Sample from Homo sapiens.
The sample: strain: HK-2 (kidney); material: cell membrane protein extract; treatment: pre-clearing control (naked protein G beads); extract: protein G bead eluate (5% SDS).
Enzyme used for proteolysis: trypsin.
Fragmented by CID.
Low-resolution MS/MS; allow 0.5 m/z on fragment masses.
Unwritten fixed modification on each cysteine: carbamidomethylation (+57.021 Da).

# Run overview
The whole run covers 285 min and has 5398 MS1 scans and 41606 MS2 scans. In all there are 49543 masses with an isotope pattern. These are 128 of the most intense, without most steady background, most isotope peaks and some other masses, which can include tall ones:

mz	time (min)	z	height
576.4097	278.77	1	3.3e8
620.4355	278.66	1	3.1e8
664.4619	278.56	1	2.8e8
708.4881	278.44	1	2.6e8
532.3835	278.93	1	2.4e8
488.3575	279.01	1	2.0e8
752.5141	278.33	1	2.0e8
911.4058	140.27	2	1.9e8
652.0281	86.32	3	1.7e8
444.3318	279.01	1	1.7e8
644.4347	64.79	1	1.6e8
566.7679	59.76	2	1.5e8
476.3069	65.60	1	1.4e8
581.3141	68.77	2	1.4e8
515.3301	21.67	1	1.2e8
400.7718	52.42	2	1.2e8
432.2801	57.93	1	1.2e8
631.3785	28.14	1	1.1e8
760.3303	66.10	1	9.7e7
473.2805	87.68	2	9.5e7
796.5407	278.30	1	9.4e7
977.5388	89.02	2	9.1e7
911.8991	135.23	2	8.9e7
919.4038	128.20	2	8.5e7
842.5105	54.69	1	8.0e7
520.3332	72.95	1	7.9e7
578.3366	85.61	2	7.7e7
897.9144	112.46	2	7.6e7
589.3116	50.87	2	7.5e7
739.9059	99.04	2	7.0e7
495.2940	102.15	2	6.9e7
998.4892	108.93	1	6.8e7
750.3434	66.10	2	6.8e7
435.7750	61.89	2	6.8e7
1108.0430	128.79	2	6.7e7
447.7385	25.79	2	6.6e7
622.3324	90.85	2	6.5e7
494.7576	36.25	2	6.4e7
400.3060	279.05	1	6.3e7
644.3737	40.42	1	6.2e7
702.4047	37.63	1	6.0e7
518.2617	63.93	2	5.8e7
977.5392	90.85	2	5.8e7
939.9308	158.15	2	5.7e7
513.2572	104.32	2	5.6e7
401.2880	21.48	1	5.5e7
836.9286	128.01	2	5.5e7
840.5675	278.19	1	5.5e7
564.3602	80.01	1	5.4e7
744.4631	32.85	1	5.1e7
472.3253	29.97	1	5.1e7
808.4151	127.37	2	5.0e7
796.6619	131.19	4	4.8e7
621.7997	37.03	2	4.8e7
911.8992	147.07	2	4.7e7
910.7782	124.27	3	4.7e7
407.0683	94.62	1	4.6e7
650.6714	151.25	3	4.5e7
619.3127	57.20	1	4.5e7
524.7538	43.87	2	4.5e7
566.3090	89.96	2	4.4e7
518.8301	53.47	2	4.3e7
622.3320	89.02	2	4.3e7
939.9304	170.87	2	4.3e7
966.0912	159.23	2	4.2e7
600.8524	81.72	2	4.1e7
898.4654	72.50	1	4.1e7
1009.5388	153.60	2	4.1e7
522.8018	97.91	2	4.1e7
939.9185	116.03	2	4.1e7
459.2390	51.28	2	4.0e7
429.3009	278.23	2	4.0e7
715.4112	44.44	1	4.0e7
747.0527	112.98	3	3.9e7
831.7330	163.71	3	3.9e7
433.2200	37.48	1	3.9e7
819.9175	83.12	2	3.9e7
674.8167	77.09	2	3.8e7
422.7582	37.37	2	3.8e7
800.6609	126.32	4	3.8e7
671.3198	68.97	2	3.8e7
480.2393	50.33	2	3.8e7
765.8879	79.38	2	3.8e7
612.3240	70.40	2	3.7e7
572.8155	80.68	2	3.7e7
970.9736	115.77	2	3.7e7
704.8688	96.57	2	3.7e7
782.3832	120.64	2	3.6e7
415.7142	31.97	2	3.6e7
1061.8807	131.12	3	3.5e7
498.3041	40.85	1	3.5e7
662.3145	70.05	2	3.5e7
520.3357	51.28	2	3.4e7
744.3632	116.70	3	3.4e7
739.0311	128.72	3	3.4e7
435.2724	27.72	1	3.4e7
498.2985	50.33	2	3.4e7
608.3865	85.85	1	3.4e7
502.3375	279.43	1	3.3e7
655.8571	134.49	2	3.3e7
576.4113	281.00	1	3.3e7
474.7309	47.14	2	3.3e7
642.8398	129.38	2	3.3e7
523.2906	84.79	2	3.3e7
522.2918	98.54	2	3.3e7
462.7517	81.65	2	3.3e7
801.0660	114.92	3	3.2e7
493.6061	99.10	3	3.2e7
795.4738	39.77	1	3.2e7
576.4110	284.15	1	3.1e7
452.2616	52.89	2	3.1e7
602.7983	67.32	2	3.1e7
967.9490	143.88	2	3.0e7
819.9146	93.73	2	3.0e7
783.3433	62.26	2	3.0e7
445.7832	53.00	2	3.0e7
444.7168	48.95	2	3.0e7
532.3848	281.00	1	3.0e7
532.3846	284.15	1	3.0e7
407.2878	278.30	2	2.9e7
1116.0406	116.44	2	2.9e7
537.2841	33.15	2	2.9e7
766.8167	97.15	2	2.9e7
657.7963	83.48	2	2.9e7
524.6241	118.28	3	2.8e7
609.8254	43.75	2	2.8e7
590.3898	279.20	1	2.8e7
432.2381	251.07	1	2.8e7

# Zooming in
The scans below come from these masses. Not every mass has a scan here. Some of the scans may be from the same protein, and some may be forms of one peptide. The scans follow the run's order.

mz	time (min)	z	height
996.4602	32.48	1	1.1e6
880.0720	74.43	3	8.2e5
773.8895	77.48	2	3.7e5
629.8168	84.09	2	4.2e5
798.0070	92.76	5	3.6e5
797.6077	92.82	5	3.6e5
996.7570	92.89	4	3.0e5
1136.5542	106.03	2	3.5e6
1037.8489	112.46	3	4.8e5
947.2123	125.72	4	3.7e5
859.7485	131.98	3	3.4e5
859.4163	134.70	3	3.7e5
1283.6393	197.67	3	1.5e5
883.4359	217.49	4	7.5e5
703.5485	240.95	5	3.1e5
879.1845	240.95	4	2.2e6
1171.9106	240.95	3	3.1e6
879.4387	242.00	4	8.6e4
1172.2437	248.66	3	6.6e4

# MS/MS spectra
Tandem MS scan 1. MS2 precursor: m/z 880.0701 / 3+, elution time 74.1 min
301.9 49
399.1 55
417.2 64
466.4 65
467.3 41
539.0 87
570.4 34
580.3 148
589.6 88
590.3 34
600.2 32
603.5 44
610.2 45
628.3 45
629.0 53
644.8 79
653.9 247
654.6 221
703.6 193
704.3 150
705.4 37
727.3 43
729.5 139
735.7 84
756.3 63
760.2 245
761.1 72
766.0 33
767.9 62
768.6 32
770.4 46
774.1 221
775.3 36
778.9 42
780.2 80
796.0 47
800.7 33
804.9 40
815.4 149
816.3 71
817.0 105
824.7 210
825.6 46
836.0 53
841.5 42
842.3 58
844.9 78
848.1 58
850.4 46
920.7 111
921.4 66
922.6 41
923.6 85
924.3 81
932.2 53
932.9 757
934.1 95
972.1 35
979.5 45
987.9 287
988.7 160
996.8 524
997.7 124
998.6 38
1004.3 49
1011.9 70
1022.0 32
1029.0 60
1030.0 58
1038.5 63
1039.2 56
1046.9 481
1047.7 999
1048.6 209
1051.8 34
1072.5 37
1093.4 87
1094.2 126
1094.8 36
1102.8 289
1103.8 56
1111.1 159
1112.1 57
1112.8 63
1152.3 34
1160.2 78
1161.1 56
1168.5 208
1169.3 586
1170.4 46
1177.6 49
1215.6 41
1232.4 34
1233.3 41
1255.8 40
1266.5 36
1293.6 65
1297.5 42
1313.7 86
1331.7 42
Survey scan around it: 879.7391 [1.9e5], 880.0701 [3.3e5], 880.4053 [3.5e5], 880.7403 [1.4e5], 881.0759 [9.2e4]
Putative peptide: DGEDQTQDTELVETRPAGDGTFQK selected as M+1 (confidence 85%) or anything else (confidence 15%)
Peak labels:
- 932.9: y17(2+)
- 996.8: y18(2+)
- 1046.9: y19(2+)
- 653.9: y12(2+)
- 760.2: y14(2+)
- 824.7: y15(2+)
- 1168.5: y21(2+)
- 703.6: y13(2+)
- 1111.1: y20(2+)
- 815.4: y15-18(2+)
- 580.3: y5
- 920.7: y9
- 589.6: y11(2+)
- 539.0: y10(2+)
- 923.6: y17-18(2+)
- 417.2: b4
- 756.3: b7-18
- 1177.6: y11
- 628.3: b6-18
- 1331.7: b12
- 1233.3: y22(2+)
- 1232.4: b11

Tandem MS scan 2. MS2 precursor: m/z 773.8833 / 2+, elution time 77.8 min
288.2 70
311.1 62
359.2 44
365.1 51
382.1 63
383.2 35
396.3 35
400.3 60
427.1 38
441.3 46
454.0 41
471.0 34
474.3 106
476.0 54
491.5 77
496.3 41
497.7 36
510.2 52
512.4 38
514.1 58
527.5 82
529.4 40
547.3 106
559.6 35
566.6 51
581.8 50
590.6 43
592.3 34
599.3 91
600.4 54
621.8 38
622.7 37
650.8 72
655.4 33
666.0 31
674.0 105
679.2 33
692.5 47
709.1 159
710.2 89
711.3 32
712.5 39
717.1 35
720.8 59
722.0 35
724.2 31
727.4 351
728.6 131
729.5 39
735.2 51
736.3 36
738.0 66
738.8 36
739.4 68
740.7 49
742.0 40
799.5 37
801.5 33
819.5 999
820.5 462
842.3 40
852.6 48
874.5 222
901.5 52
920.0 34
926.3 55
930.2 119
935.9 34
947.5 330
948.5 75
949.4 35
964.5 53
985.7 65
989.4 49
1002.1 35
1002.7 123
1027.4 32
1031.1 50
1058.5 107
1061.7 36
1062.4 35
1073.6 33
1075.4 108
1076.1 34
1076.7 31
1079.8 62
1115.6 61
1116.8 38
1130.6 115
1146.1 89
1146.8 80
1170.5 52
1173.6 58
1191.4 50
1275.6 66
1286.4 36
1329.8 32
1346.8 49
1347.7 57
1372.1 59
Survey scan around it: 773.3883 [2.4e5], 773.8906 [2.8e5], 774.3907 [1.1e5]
Putative peptide: AQAEAQQPTFDALR selected as M+1 (confidence 80%) or AQ(deam)AEAQQPTFDALR (confidence 5%) or anything else (confidence 15%)
Peak labels for the first candidate:
- 819.5: y7
- 820.5: y7 13C
- 727.4: b7
- 947.5: y8
- 728.6: b7 13C
- 1058.5: y9-17
- 474.3: y4
- 674.0: y12(2+)
- 599.3: b6
- 948.5: y8 13C
- 288.2: y2
- 400.3: b4
- 1170.5: b11-17
- 1346.8: y12
- 359.2: y3
- 801.5: y7-18

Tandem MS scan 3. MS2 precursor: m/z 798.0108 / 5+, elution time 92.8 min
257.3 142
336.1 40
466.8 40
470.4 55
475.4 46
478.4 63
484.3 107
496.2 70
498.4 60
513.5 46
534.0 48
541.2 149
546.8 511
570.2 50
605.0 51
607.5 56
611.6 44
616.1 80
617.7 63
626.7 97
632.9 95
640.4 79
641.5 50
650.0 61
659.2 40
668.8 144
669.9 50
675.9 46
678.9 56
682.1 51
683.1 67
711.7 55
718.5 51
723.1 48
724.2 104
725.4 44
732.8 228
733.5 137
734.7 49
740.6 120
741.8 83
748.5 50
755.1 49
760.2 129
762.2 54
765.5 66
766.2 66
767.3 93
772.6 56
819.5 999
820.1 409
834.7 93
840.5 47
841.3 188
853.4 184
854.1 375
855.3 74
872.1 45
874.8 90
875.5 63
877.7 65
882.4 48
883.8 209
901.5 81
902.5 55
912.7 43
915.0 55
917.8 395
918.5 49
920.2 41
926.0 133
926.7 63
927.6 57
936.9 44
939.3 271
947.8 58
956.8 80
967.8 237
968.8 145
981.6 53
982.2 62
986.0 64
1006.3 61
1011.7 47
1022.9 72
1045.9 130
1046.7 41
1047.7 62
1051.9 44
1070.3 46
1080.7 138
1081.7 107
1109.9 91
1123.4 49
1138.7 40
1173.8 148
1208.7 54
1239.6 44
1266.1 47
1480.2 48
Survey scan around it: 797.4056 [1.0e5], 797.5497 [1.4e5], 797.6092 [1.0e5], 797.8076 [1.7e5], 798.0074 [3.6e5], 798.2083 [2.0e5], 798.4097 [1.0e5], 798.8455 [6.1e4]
Putative peptide: RAQQEQLLLQKQLQQQQQQPPSQLCTAPASSHER selected as M+3 (confidence 20%) or RAQQEQLLLQKQLQQ(deam)QQQQPPSQLCTAPASSHER selected as M+2 (confidence 15%) or RAQQEQLLLQKQLQQQQ(deam)QQPPSQLCTAPASSHER selected as M+2 (confidence 15%) or RAQQEQLLLQKQLQQQQQQ(deam)PPSQLCTAPASSHER selected as M+2 (confidence 15%) or anything else (confidence 35%)
The 1 Da shift has two readings: isotope or deamidation.
Peak labels for the first candidate:
- 819.5: y15(2+)
- 917.8: b15(2+)
- 967.8: b8
- 883.8: y16(2+)
- 541.2: b9(2+)
- 1173.8: b19(2+)
- 968.8: b8 13C
- 668.8: b11(2+) or y18-18(3+)
- 1080.7: b9
- 926.0: y24(3+)
- 1045.9: b17(2+)
- 760.2: y20(3+)
- 484.3: b4
- 1081.7: b9 13C
- 1109.9: b18(2+)
- 765.5: y7-18
- 947.8: y17(2+)
- 1208.7: b10
- 1011.7: y18(2+)

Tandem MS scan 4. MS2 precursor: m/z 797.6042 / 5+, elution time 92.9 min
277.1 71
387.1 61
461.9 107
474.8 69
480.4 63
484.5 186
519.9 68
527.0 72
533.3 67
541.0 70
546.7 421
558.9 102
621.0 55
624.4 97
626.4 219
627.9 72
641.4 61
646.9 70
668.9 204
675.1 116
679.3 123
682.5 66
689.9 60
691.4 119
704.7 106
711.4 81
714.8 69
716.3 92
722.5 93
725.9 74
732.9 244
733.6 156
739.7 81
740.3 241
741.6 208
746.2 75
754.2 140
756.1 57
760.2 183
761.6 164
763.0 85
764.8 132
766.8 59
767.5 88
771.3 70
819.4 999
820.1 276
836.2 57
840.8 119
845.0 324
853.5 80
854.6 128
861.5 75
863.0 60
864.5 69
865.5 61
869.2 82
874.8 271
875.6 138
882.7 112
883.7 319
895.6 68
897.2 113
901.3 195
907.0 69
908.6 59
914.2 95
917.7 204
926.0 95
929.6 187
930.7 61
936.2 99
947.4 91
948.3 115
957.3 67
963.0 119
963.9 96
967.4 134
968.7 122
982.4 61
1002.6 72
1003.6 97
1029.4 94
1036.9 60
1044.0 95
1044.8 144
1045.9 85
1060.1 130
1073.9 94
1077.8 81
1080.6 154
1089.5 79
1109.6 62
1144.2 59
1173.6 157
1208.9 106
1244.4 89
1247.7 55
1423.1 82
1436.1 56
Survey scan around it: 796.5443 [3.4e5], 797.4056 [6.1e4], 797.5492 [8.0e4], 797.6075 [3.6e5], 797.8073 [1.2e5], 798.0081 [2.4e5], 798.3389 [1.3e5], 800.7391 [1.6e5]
Putative peptide: RAQQEQLLLQKQLQQQQQQPPSQLCTAPASSHER selected as M+1 (confidence 70%) or RAQQEQLLLQKQLQQQQQQPPSQ(deam)LCTAPASSHER (confidence 5%) or anything else (confidence 25%)
The 1 Da shift has two readings: isotope or deamidation.
Peak labels for the first candidate:
- 819.4: y15(2+)
- 883.7: y16(2+)
- 732.9: b12(2+)
- 740.3: b18(3+)
- 668.9: b11(2+) or y18-18(3+)
- 917.7: b15(2+)
- 484.5: b4 or b8(2+)
- 760.2: y20(3+)
- 1173.6: b19(2+)
- 1080.6: b9
- 967.4: b8
- 854.6: y8 or b7
- 1208.9: b10
- 926.0: y24(3+)
- 1044.0: y27(3+) or b26(3+)
- 722.5: y13(2+)
- 947.4: y17(2+)
- 853.5: b14(2+)
- 541.0: b9(2+)
- 1109.6: b18(2+)

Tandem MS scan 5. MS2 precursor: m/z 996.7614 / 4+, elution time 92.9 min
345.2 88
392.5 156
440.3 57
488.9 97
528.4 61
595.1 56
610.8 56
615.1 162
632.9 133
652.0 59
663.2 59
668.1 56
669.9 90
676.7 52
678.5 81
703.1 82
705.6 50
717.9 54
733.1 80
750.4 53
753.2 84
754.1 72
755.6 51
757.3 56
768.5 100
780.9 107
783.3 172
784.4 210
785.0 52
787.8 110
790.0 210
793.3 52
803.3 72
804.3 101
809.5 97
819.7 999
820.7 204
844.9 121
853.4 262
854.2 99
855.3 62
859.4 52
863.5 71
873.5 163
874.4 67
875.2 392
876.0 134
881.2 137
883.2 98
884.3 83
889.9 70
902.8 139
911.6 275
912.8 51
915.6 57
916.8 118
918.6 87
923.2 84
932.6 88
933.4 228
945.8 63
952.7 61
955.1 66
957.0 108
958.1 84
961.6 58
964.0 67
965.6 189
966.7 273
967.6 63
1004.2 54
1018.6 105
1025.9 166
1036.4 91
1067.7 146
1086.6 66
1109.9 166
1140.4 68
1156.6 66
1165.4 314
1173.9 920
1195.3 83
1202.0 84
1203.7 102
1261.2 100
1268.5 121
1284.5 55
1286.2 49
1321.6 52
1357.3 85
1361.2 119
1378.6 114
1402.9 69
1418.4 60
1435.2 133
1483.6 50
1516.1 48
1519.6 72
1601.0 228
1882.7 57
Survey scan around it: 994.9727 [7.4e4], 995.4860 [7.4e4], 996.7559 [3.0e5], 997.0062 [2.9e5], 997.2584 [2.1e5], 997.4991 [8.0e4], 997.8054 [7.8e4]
Putative peptide: RAQQEQLLLQKQ(deam)LQQQQQQPPSQLCTAPASSHER (confidence 10%) or RAQQEQLLLQ(deam)KQLQQQQQQPPSQLCTAPASSHER (confidence 10%) or RAQQEQLLLQKQLQQQQQQPPSQLCTAPASSHER selected as M+1 (confidence 10%) or RAQQEQLLLQKQLQQQQQ(deam)QPPSQLCTAPASSHER (confidence 10%) or anything else (confidence 60%)
Peak labels for the first candidate:
- 819.7: y15(2+)
- 1173.9: b19(2+)
- 1165.4: b19-18(2+)
- 790.0: b13(2+)
- 783.3: y7
- 615.1: y5 or y11(2+)
- 1435.2: b24(2+)
- 1378.6: b23(2+)
- 1203.7: y21(2+)
- 528.4: y4

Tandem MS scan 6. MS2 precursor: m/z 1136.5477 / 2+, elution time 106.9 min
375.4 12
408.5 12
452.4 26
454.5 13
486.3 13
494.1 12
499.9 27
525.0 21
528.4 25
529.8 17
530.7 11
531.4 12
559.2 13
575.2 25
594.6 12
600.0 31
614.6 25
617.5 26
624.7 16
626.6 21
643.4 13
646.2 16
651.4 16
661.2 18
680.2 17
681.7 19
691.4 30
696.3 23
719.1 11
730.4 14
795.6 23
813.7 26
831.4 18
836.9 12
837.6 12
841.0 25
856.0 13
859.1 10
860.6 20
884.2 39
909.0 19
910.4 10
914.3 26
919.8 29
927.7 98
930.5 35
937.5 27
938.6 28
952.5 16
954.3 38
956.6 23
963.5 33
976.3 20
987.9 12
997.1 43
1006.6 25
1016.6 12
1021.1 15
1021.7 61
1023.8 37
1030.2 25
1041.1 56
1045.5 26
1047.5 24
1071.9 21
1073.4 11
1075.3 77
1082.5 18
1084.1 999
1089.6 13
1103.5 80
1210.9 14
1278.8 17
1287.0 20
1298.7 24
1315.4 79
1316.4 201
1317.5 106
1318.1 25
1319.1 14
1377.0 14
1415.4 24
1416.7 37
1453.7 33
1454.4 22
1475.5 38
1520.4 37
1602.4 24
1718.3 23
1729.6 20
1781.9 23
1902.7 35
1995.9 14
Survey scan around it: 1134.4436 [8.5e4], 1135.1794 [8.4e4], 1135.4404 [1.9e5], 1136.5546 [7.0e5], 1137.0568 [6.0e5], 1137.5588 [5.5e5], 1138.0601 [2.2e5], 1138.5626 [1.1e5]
Putative peptide: unassigned

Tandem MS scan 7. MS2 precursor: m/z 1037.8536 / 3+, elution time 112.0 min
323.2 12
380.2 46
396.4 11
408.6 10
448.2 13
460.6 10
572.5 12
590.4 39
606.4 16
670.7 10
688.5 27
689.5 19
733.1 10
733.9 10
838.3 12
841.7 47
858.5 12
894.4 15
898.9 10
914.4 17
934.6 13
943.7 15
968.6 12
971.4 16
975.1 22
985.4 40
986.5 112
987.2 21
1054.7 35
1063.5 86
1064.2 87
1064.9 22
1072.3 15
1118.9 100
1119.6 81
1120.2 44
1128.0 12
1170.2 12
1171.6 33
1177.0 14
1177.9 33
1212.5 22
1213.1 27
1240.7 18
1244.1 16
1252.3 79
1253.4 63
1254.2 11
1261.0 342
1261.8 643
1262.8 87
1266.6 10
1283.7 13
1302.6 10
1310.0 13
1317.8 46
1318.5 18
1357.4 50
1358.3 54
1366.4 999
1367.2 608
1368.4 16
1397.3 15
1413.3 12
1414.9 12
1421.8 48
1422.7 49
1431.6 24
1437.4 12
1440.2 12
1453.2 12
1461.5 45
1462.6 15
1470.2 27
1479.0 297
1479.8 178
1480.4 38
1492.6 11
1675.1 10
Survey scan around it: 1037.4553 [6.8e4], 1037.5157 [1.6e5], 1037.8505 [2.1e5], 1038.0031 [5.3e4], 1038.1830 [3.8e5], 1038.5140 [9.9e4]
Putative peptide: GPPQPLPAVQPSGPINMEETRPEGSYFSK selected as M+1 (confidence 65%) or GPPQPLPAVQ(deam)PSGPINMEETRPEGSYFSK (confidence 20%) or anything else (confidence 15%)
Peak labels for the first candidate:
- 1366.4: y25(2+)
- 1261.0: y23(2+)
- 1479.0: y27(2+)
- 986.5: y27(3+)
- 1118.9: y20-18(2+) or y20-17(2+)
- 1063.5: y19(2+)
- 1252.3: y23-18(2+)
- 841.7: b17(2+)
- 380.2: b4
- 1317.8: y24(2+)
- 985.4: b10
- 590.4: b6
- 1171.6: y10
- 688.5: y6

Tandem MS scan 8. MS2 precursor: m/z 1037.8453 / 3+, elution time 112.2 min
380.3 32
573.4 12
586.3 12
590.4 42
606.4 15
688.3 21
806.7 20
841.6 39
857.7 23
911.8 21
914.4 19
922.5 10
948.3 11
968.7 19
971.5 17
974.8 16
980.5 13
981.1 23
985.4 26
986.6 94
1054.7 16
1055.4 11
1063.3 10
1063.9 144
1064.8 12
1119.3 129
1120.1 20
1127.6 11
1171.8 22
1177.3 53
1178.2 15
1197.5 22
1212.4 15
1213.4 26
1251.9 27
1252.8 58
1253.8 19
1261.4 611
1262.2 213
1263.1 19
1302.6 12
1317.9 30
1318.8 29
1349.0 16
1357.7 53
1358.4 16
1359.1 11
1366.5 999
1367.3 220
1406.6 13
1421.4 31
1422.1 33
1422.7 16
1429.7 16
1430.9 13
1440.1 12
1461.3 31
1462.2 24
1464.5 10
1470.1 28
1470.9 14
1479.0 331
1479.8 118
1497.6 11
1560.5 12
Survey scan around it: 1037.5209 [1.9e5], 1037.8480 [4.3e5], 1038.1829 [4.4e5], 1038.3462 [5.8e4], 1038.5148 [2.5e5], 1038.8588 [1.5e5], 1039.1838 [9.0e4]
Putative peptide: GPPQPLPAVQPSGPIN(deam)MEETRPEGSYFSK (confidence 35%) or GPPQPLPAVQ(deam)PSGPINMEETRPEGSYFSK (confidence 25%) or GPPQPLPAVQPSGPINMEETRPEGSYFSK selected as M+1 (confidence 25%)
Peak labels for the first candidate:
- 1366.5: b26(2+)
- 1261.4: y23(2+)
- 1479.0: y27(2+)
- 1063.9: y19(2+)
- 1119.3: y20-18(2+)
- 986.6: y27(3+)
- 1252.8: y23-18(2+)
- 590.4: b6
- 841.6: y23(3+)
- 380.3: b4
- 985.4: b10
- 857.7: b9
- 1171.8: y10
- 688.3: y6
- 911.8: y25(3+)

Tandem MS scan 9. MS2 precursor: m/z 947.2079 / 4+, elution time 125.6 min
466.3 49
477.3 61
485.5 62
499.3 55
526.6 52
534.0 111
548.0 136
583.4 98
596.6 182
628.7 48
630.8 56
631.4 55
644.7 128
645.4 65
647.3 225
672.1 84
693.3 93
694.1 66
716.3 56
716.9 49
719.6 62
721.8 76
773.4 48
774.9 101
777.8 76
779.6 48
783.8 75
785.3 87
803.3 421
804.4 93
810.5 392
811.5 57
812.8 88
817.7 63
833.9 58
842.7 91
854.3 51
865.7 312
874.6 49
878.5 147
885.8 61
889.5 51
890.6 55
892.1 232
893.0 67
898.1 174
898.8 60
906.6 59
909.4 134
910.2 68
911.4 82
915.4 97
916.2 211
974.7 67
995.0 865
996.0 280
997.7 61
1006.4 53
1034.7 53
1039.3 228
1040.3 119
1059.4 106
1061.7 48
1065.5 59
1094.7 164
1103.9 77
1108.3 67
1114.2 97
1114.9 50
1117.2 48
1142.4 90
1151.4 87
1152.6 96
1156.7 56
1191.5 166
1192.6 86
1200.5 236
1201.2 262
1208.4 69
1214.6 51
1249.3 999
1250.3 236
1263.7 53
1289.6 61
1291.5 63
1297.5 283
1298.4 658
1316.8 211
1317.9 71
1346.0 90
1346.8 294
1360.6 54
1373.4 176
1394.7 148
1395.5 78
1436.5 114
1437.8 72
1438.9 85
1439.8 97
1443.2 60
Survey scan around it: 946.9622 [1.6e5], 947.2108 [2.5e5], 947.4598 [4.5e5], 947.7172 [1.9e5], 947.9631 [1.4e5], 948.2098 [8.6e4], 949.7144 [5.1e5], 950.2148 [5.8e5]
Putative peptide: YGPQYGHPPPPPPPPEYGPHADSPVLMVYGLDQSK selected as M+1 (confidence 85%) or anything else (confidence 15%)
Peak labels:
- 1249.3: y23(2+)
- 995.0: y28(3+)
- 803.3: b7
- 810.5: y7
- 865.7: y24(3+)
- 1297.5: y24(2+)
- 1200.5: y22(2+)
- 1039.3: y19(2+)
- 647.3: y6
- 1316.8: b25(2+)
- 1373.4: b26(2+)
- 898.1: y25(3+)
- 1191.5: b11
- 1094.7: y20-18(2+) or b10
- 1394.7: y26(2+)
- 548.0: b10(2+)
- 909.4: y8
- 693.3: b13(2+) or y19(3+)
- 804.4: b7 13C
- 1346.0: y25(2+)
- 785.3: b7-18
- 1192.6: b11 13C
- 1438.9: b27(2+)
- 910.2: y8 13C
- 477.3: y4
- 1443.2: y27(2+)
- 811.5: y7 13C

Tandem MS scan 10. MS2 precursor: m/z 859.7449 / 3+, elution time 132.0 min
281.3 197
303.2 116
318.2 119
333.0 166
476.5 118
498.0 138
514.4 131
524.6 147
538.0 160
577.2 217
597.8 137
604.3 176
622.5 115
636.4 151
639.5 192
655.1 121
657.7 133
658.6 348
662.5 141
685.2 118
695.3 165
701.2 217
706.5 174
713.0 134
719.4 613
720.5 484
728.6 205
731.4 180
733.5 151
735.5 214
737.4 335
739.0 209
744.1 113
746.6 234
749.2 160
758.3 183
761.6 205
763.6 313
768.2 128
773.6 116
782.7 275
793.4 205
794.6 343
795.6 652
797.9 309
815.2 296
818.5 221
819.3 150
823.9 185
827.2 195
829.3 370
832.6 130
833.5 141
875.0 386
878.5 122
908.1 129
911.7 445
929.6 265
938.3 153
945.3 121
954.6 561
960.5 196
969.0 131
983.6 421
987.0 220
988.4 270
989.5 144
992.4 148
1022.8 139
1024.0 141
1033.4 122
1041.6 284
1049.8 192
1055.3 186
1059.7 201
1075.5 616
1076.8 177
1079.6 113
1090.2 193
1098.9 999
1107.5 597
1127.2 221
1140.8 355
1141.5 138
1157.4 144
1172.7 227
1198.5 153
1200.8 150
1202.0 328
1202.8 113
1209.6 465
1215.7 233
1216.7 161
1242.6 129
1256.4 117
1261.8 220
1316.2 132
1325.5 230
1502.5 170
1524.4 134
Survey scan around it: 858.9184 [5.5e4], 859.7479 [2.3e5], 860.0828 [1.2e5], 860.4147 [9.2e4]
Putative peptide: YTEHSTVGLAQQWDQLDQLGMR selected as M+1 (confidence 70%) or YTEHSTVGLAQ(deam)QWDQLDQLGMR (confidence 15%) or YTEHSTVGLAQQ(deam)WDQLDQLGMR (confidence 5%)
Peak labels for the first candidate:
- 1075.5: y9
- 719.4: y6
- 1107.5: b19(2+)
- 658.6: b12(2+)
- 794.6: y13(2+)
- 1202.0: b21(2+)
- 988.4: b9
- 929.6: y16(2+) or b16(2+)
- 818.5: b7
- 987.0: b17(2+)
- 701.2: b6-18 or y6-18
- 960.5: y8
- 604.3: y5
- 695.3: y11(2+)
- 989.5: b9 13C

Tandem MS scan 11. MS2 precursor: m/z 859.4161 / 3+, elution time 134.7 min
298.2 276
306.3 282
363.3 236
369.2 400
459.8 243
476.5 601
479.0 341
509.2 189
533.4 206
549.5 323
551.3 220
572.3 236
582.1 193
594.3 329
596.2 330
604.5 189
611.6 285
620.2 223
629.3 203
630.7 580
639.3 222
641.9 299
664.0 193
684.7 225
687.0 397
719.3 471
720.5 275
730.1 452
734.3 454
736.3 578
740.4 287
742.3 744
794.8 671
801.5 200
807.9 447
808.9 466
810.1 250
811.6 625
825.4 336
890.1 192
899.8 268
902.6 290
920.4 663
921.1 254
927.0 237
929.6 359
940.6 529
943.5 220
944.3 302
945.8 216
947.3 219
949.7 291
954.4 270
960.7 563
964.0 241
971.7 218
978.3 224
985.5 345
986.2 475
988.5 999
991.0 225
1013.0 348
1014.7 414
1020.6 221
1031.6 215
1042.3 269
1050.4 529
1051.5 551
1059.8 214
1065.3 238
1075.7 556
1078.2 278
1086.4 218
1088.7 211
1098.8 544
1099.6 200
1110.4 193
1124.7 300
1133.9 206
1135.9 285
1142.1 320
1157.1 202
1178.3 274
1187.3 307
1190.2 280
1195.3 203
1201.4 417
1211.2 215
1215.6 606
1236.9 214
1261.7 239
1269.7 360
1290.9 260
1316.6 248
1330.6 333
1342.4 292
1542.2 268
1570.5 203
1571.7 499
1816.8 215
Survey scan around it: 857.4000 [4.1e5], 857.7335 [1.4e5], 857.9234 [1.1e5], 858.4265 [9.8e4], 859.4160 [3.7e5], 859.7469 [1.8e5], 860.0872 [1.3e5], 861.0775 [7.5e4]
Putative peptide: YTEHSTVGLAQQWDQLDQLGMR (confidence 99%)
Peak labels:
- 988.5: b9
- 794.8: y13(2+)
- 476.5: y4
- 960.7: y8
- 1075.7: y9
- 1098.8: b19-18(2+)
- 719.3: y6 or b6
- 808.9: b14(2+)
- 1201.4: b21(2+)
- 929.6: y16(2+) or b16(2+)
- 594.3: b11(2+)
- 306.3: y2
- 1042.3: b18-18(2+)
- 1261.7: y10
- 363.3: y3
- 978.3: b17-18(2+)
- 943.5: y8-17
- 1059.8: b10
- 604.5: y5

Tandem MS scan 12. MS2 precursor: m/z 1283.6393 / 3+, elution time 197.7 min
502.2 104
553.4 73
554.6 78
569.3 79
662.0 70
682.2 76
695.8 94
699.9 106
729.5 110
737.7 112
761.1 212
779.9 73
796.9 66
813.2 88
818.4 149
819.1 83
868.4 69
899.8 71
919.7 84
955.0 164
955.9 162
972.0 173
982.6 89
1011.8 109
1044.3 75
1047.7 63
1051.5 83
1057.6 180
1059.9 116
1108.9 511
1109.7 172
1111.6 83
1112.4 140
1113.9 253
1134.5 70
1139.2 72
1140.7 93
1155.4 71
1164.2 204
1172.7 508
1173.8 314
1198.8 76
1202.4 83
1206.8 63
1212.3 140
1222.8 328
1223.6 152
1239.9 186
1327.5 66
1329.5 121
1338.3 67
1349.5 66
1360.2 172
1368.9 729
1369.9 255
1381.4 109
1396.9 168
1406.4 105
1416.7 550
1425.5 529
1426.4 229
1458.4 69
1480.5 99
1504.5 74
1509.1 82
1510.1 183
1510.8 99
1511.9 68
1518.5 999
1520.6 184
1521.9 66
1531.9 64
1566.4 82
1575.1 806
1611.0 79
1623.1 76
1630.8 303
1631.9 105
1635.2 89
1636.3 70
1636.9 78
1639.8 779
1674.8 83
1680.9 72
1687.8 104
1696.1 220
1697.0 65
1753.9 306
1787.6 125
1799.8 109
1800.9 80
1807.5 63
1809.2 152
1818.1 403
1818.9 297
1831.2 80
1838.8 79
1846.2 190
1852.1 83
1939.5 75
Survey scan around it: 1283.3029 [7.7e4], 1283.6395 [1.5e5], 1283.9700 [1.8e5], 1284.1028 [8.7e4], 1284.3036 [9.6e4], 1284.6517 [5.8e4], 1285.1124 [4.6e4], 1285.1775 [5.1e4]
Putative peptide: no confident match

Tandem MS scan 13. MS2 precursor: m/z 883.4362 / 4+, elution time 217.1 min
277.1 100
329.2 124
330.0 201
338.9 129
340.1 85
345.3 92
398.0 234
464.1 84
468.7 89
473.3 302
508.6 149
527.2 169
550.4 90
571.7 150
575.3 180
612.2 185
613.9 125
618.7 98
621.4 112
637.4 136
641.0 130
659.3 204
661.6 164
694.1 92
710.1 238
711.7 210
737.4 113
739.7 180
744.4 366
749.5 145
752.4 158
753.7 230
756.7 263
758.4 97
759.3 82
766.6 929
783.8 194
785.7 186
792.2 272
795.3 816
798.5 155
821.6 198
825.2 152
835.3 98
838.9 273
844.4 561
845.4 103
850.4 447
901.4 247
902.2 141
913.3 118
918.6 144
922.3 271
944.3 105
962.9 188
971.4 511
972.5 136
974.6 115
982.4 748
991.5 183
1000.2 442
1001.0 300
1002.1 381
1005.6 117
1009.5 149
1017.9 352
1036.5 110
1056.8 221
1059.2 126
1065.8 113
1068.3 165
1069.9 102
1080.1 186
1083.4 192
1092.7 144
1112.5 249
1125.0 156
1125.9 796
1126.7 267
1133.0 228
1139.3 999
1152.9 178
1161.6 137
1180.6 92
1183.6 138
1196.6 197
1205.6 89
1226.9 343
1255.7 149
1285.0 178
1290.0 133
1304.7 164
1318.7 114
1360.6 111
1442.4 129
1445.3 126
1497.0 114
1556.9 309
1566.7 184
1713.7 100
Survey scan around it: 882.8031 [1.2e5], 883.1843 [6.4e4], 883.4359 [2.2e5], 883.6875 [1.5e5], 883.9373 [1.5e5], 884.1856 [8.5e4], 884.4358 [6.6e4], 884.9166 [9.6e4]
Putative peptide: FQSSAVM(ox)ALQEASEAYLVGLFEDTNLCAIHAK selected as M+1 (confidence 65%) or FQ(deam)SSAVM(ox)ALQEASEAYLVGLFEDTNLCAIHAK (confidence 20%)
The 1 Da shift has two readings: isotope or deamidation.
Peak labels for the first candidate:
- 766.6: y13(2+)
- 1125.9: y20(2+)
- 982.4: y17(2+)
- 844.4: y15(2+)
- 971.4: b18(2+)
- 1000.2: b19(2+)
- 1017.9: y18(2+)
- 1056.8: b20(2+) or y29(3+)
- 1566.7: b15
- 1161.6: y21(2+)
- 1290.0: y23(2+)

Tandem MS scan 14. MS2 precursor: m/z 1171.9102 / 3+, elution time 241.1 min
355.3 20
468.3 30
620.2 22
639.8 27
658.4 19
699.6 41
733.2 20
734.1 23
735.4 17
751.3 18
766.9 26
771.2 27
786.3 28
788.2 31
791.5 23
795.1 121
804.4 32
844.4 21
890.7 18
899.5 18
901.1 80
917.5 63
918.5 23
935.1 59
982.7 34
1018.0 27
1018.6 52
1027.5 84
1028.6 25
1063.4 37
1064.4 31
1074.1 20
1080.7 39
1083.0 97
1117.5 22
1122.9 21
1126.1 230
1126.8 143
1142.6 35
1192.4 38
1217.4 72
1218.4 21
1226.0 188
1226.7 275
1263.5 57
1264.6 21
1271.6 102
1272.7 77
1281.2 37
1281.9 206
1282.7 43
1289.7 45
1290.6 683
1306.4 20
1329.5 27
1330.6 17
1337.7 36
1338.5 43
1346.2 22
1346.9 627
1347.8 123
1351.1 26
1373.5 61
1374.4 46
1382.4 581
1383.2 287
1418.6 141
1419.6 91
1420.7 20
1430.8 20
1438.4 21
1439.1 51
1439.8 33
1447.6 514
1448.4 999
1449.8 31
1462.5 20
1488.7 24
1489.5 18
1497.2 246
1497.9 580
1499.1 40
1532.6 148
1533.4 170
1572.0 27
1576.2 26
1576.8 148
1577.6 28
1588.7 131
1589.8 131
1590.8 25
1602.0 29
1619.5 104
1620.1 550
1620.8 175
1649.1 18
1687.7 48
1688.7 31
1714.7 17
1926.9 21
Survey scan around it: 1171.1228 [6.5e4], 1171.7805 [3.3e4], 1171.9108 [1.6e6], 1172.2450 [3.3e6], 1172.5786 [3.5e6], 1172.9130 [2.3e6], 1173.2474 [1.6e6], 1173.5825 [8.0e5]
Putative peptide: FQSSAVMALQEASEAYLVGLFEDTNLCAIHAK (confidence 99%)
Peak labels:
- 1346.9: y24(2+)
- 1382.4: y25(2+)
- 1620.1: y30(2+)
- 1447.6: y26(2+)
- 1497.2: y27(2+)
- 1126.1: y20(2+)
- 1226.0: y22(2+)
- 1532.6: b15-18 or y28(2+)
- 1418.6: y12
- 1588.7: y14
- 1589.8: y14 13C
- 795.1: y14(2+)
- 1271.6: y11
- 1083.0: y19(2+)
- 1419.6: y12 13C
- 1027.5: y9
- 901.1: y16(2+)
- 1272.7: y11 13C
- 917.5: b9-18
- 1263.5: b12
- 1687.7: y15
- 1192.4: b11
- 1063.4: b10
- 1142.6: y10
- 804.4: b8-18
- 1064.4: b10 13C
- 1688.7: y15 13C
- 468.3: y4
- 1018.0: y18(2+)
- 1576.2: y29(2+)
- 1028.6: y9 13C
- 620.2: b6
- 844.4: y15(2+)
- 1264.6: b12 13C
- 1462.5: b14-17
- 355.3: y3
- 751.3: b7

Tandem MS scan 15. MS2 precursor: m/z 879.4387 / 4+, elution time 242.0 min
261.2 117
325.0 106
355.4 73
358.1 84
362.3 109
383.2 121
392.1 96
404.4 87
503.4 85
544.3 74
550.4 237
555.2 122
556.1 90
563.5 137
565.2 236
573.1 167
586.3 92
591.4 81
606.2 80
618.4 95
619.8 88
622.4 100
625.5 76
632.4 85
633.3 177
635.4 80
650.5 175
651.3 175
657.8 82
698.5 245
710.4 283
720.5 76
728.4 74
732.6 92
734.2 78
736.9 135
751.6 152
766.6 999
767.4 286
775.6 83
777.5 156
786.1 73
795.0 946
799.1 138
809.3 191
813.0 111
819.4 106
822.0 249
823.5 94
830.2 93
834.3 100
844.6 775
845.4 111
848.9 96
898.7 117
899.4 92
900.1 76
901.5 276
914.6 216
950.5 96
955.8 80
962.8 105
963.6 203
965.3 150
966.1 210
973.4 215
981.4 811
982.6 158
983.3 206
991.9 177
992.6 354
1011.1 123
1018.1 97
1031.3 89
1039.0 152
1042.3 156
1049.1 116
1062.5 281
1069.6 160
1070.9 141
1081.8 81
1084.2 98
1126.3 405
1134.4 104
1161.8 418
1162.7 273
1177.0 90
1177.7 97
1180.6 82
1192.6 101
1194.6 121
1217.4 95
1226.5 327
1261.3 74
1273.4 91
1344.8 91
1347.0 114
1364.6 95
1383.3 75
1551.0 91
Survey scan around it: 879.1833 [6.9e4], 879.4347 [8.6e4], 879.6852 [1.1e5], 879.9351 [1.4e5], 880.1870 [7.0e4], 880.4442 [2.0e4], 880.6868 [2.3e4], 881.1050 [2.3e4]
Putative peptide: FQSSAVMALQEASEAYLVGLFEDTNLCAIHAK selected as M+1 (confidence 55%) or FQSSAVMALQEASEAYLVGLFEDTN(deam)LCAIHAK (confidence 25%) or anything else (confidence 20%)
The 1 Da shift has two readings: isotope or deamidation.
Peak labels for the first candidate:
- 766.6: y13(2+)
- 795.0: y14(2+)
- 844.6: y15(2+)
- 1161.8: y21(2+)
- 1126.3: y20(2+)
- 1226.5: y22(2+)
- 963.6: b18(2+)
- 991.9: b19(2+)
- 1347.0: y24(2+)
- 1192.6: b11
- 1177.7: b22-18(2+)
- 1018.1: y18(2+)
- 734.2: b7-17
- 355.4: y3

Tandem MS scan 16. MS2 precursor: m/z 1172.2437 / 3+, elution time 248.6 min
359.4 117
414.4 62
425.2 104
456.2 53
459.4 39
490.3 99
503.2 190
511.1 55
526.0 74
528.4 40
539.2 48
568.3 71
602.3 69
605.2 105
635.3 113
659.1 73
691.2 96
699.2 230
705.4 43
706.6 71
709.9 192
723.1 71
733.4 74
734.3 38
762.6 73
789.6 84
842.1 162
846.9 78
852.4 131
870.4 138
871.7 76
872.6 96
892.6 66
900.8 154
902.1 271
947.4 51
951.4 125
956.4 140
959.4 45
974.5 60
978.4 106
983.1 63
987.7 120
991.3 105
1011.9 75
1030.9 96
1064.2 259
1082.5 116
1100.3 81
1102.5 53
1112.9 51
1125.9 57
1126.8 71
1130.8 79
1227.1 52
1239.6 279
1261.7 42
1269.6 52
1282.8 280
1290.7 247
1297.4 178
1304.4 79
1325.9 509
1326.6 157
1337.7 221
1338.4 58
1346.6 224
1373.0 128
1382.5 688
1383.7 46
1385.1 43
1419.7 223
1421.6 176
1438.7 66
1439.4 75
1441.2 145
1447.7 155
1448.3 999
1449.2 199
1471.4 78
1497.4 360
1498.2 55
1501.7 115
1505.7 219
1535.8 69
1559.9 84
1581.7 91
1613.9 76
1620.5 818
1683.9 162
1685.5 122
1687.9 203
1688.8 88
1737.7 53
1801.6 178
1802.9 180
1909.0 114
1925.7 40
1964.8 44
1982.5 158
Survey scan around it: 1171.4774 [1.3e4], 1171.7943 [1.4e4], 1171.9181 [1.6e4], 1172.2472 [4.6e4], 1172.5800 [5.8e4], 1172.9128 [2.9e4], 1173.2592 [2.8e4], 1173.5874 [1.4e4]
Putative peptide: FQSSAVMALQEASEAYLVGLFEDTN(deam)LCAIHAK (confidence 40%) or FQSSAVMALQ(deam)EASEAYLVGLFEDTNLCAIHAK (confidence 25%) or FQSSAVMALQEASEAYLVGLFEDTNLCAIHAK selected as M+1 (confidence 15%) or anything else (confidence 20%)
Peak labels for the first candidate:
- 1448.3: y26(2+)
- 1620.5: y30(2+)
- 1382.5: y25(2+)
- 1497.4: y27(2+)
- 1290.7: y23(2+)
- 699.2: y6
- 1419.7: y12
- 503.2: b5-18
- 1801.6: y16
- 733.4: b7-18
- 1126.8: y20(2+)
- 602.3: b6-18
- 539.2: y5
- 1925.7: b18
- 734.3: b7-18 13C

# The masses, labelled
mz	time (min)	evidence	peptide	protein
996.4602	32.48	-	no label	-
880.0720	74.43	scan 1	DGEDQTQDTELVETRPAGDGTFQK selected as M+1	HLA-A (or a close relative)
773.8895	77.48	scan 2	AQAEAQQPTFDALR selected as M+1 (modification uncertain)	PLEC
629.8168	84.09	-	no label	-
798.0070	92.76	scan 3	RAQQEQLLLQKQLQQQQQQPPSQLCTAPASSHER selected as M+3 (only a guess)	PALM2AKAP2, if the peptide is right
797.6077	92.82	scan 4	RAQQEQLLLQKQLQQQQQQPPSQLCTAPASSHER selected as M+1 (uncertain)	PALM2AKAP2, if the peptide is right
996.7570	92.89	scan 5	RAQQEQLLLQKQ(deam)LQQQQQQPPSQLCTAPASSHER (only a guess)	PALM2AKAP2, if the peptide is right
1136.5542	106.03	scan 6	no label	-
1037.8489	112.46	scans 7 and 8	GPPQPLPAVQPSGPINMEETRPEGSYFSK selected as M+1 (modification uncertain)	PALM2AKAP2
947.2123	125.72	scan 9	YGPQYGHPPPPPPPPEYGPHADSPVLMVYGLDQSK selected as M+1	HNRNPL
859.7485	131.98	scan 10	YTEHSTVGLAQQWDQLDQLGMR selected as M+1 (modification uncertain)	SPTAN1
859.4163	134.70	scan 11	YTEHSTVGLAQQWDQLDQLGMR	SPTAN1
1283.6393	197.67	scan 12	no label	-
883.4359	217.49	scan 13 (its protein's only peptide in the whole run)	FQSSAVM(ox)ALQEASEAYLVGLFEDTNLCAIHAK selected as M+1 (uncertain)	H3C15 (rests on one peptide)
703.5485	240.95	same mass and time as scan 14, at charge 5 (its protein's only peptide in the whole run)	FQSSAVMALQEASEAYLVGLFEDTNLCAIHAK	H3C15 (rests on one peptide)
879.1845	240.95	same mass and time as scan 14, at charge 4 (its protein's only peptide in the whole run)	FQSSAVMALQEASEAYLVGLFEDTNLCAIHAK	H3C15 (rests on one peptide)
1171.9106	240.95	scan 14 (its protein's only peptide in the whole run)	FQSSAVMALQEASEAYLVGLFEDTNLCAIHAK	H3C15 (rests on one peptide)
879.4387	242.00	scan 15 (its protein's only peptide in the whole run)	FQSSAVMALQEASEAYLVGLFEDTNLCAIHAK selected as M+1 (uncertain)	H3C15, if the peptide is right (rests on one peptide)
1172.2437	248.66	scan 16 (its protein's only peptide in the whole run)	FQSSAVMALQEASEAYLVGLFEDTN(deam)LCAIHAK (only a guess)	H3C15, if the peptide is right (rests on one peptide)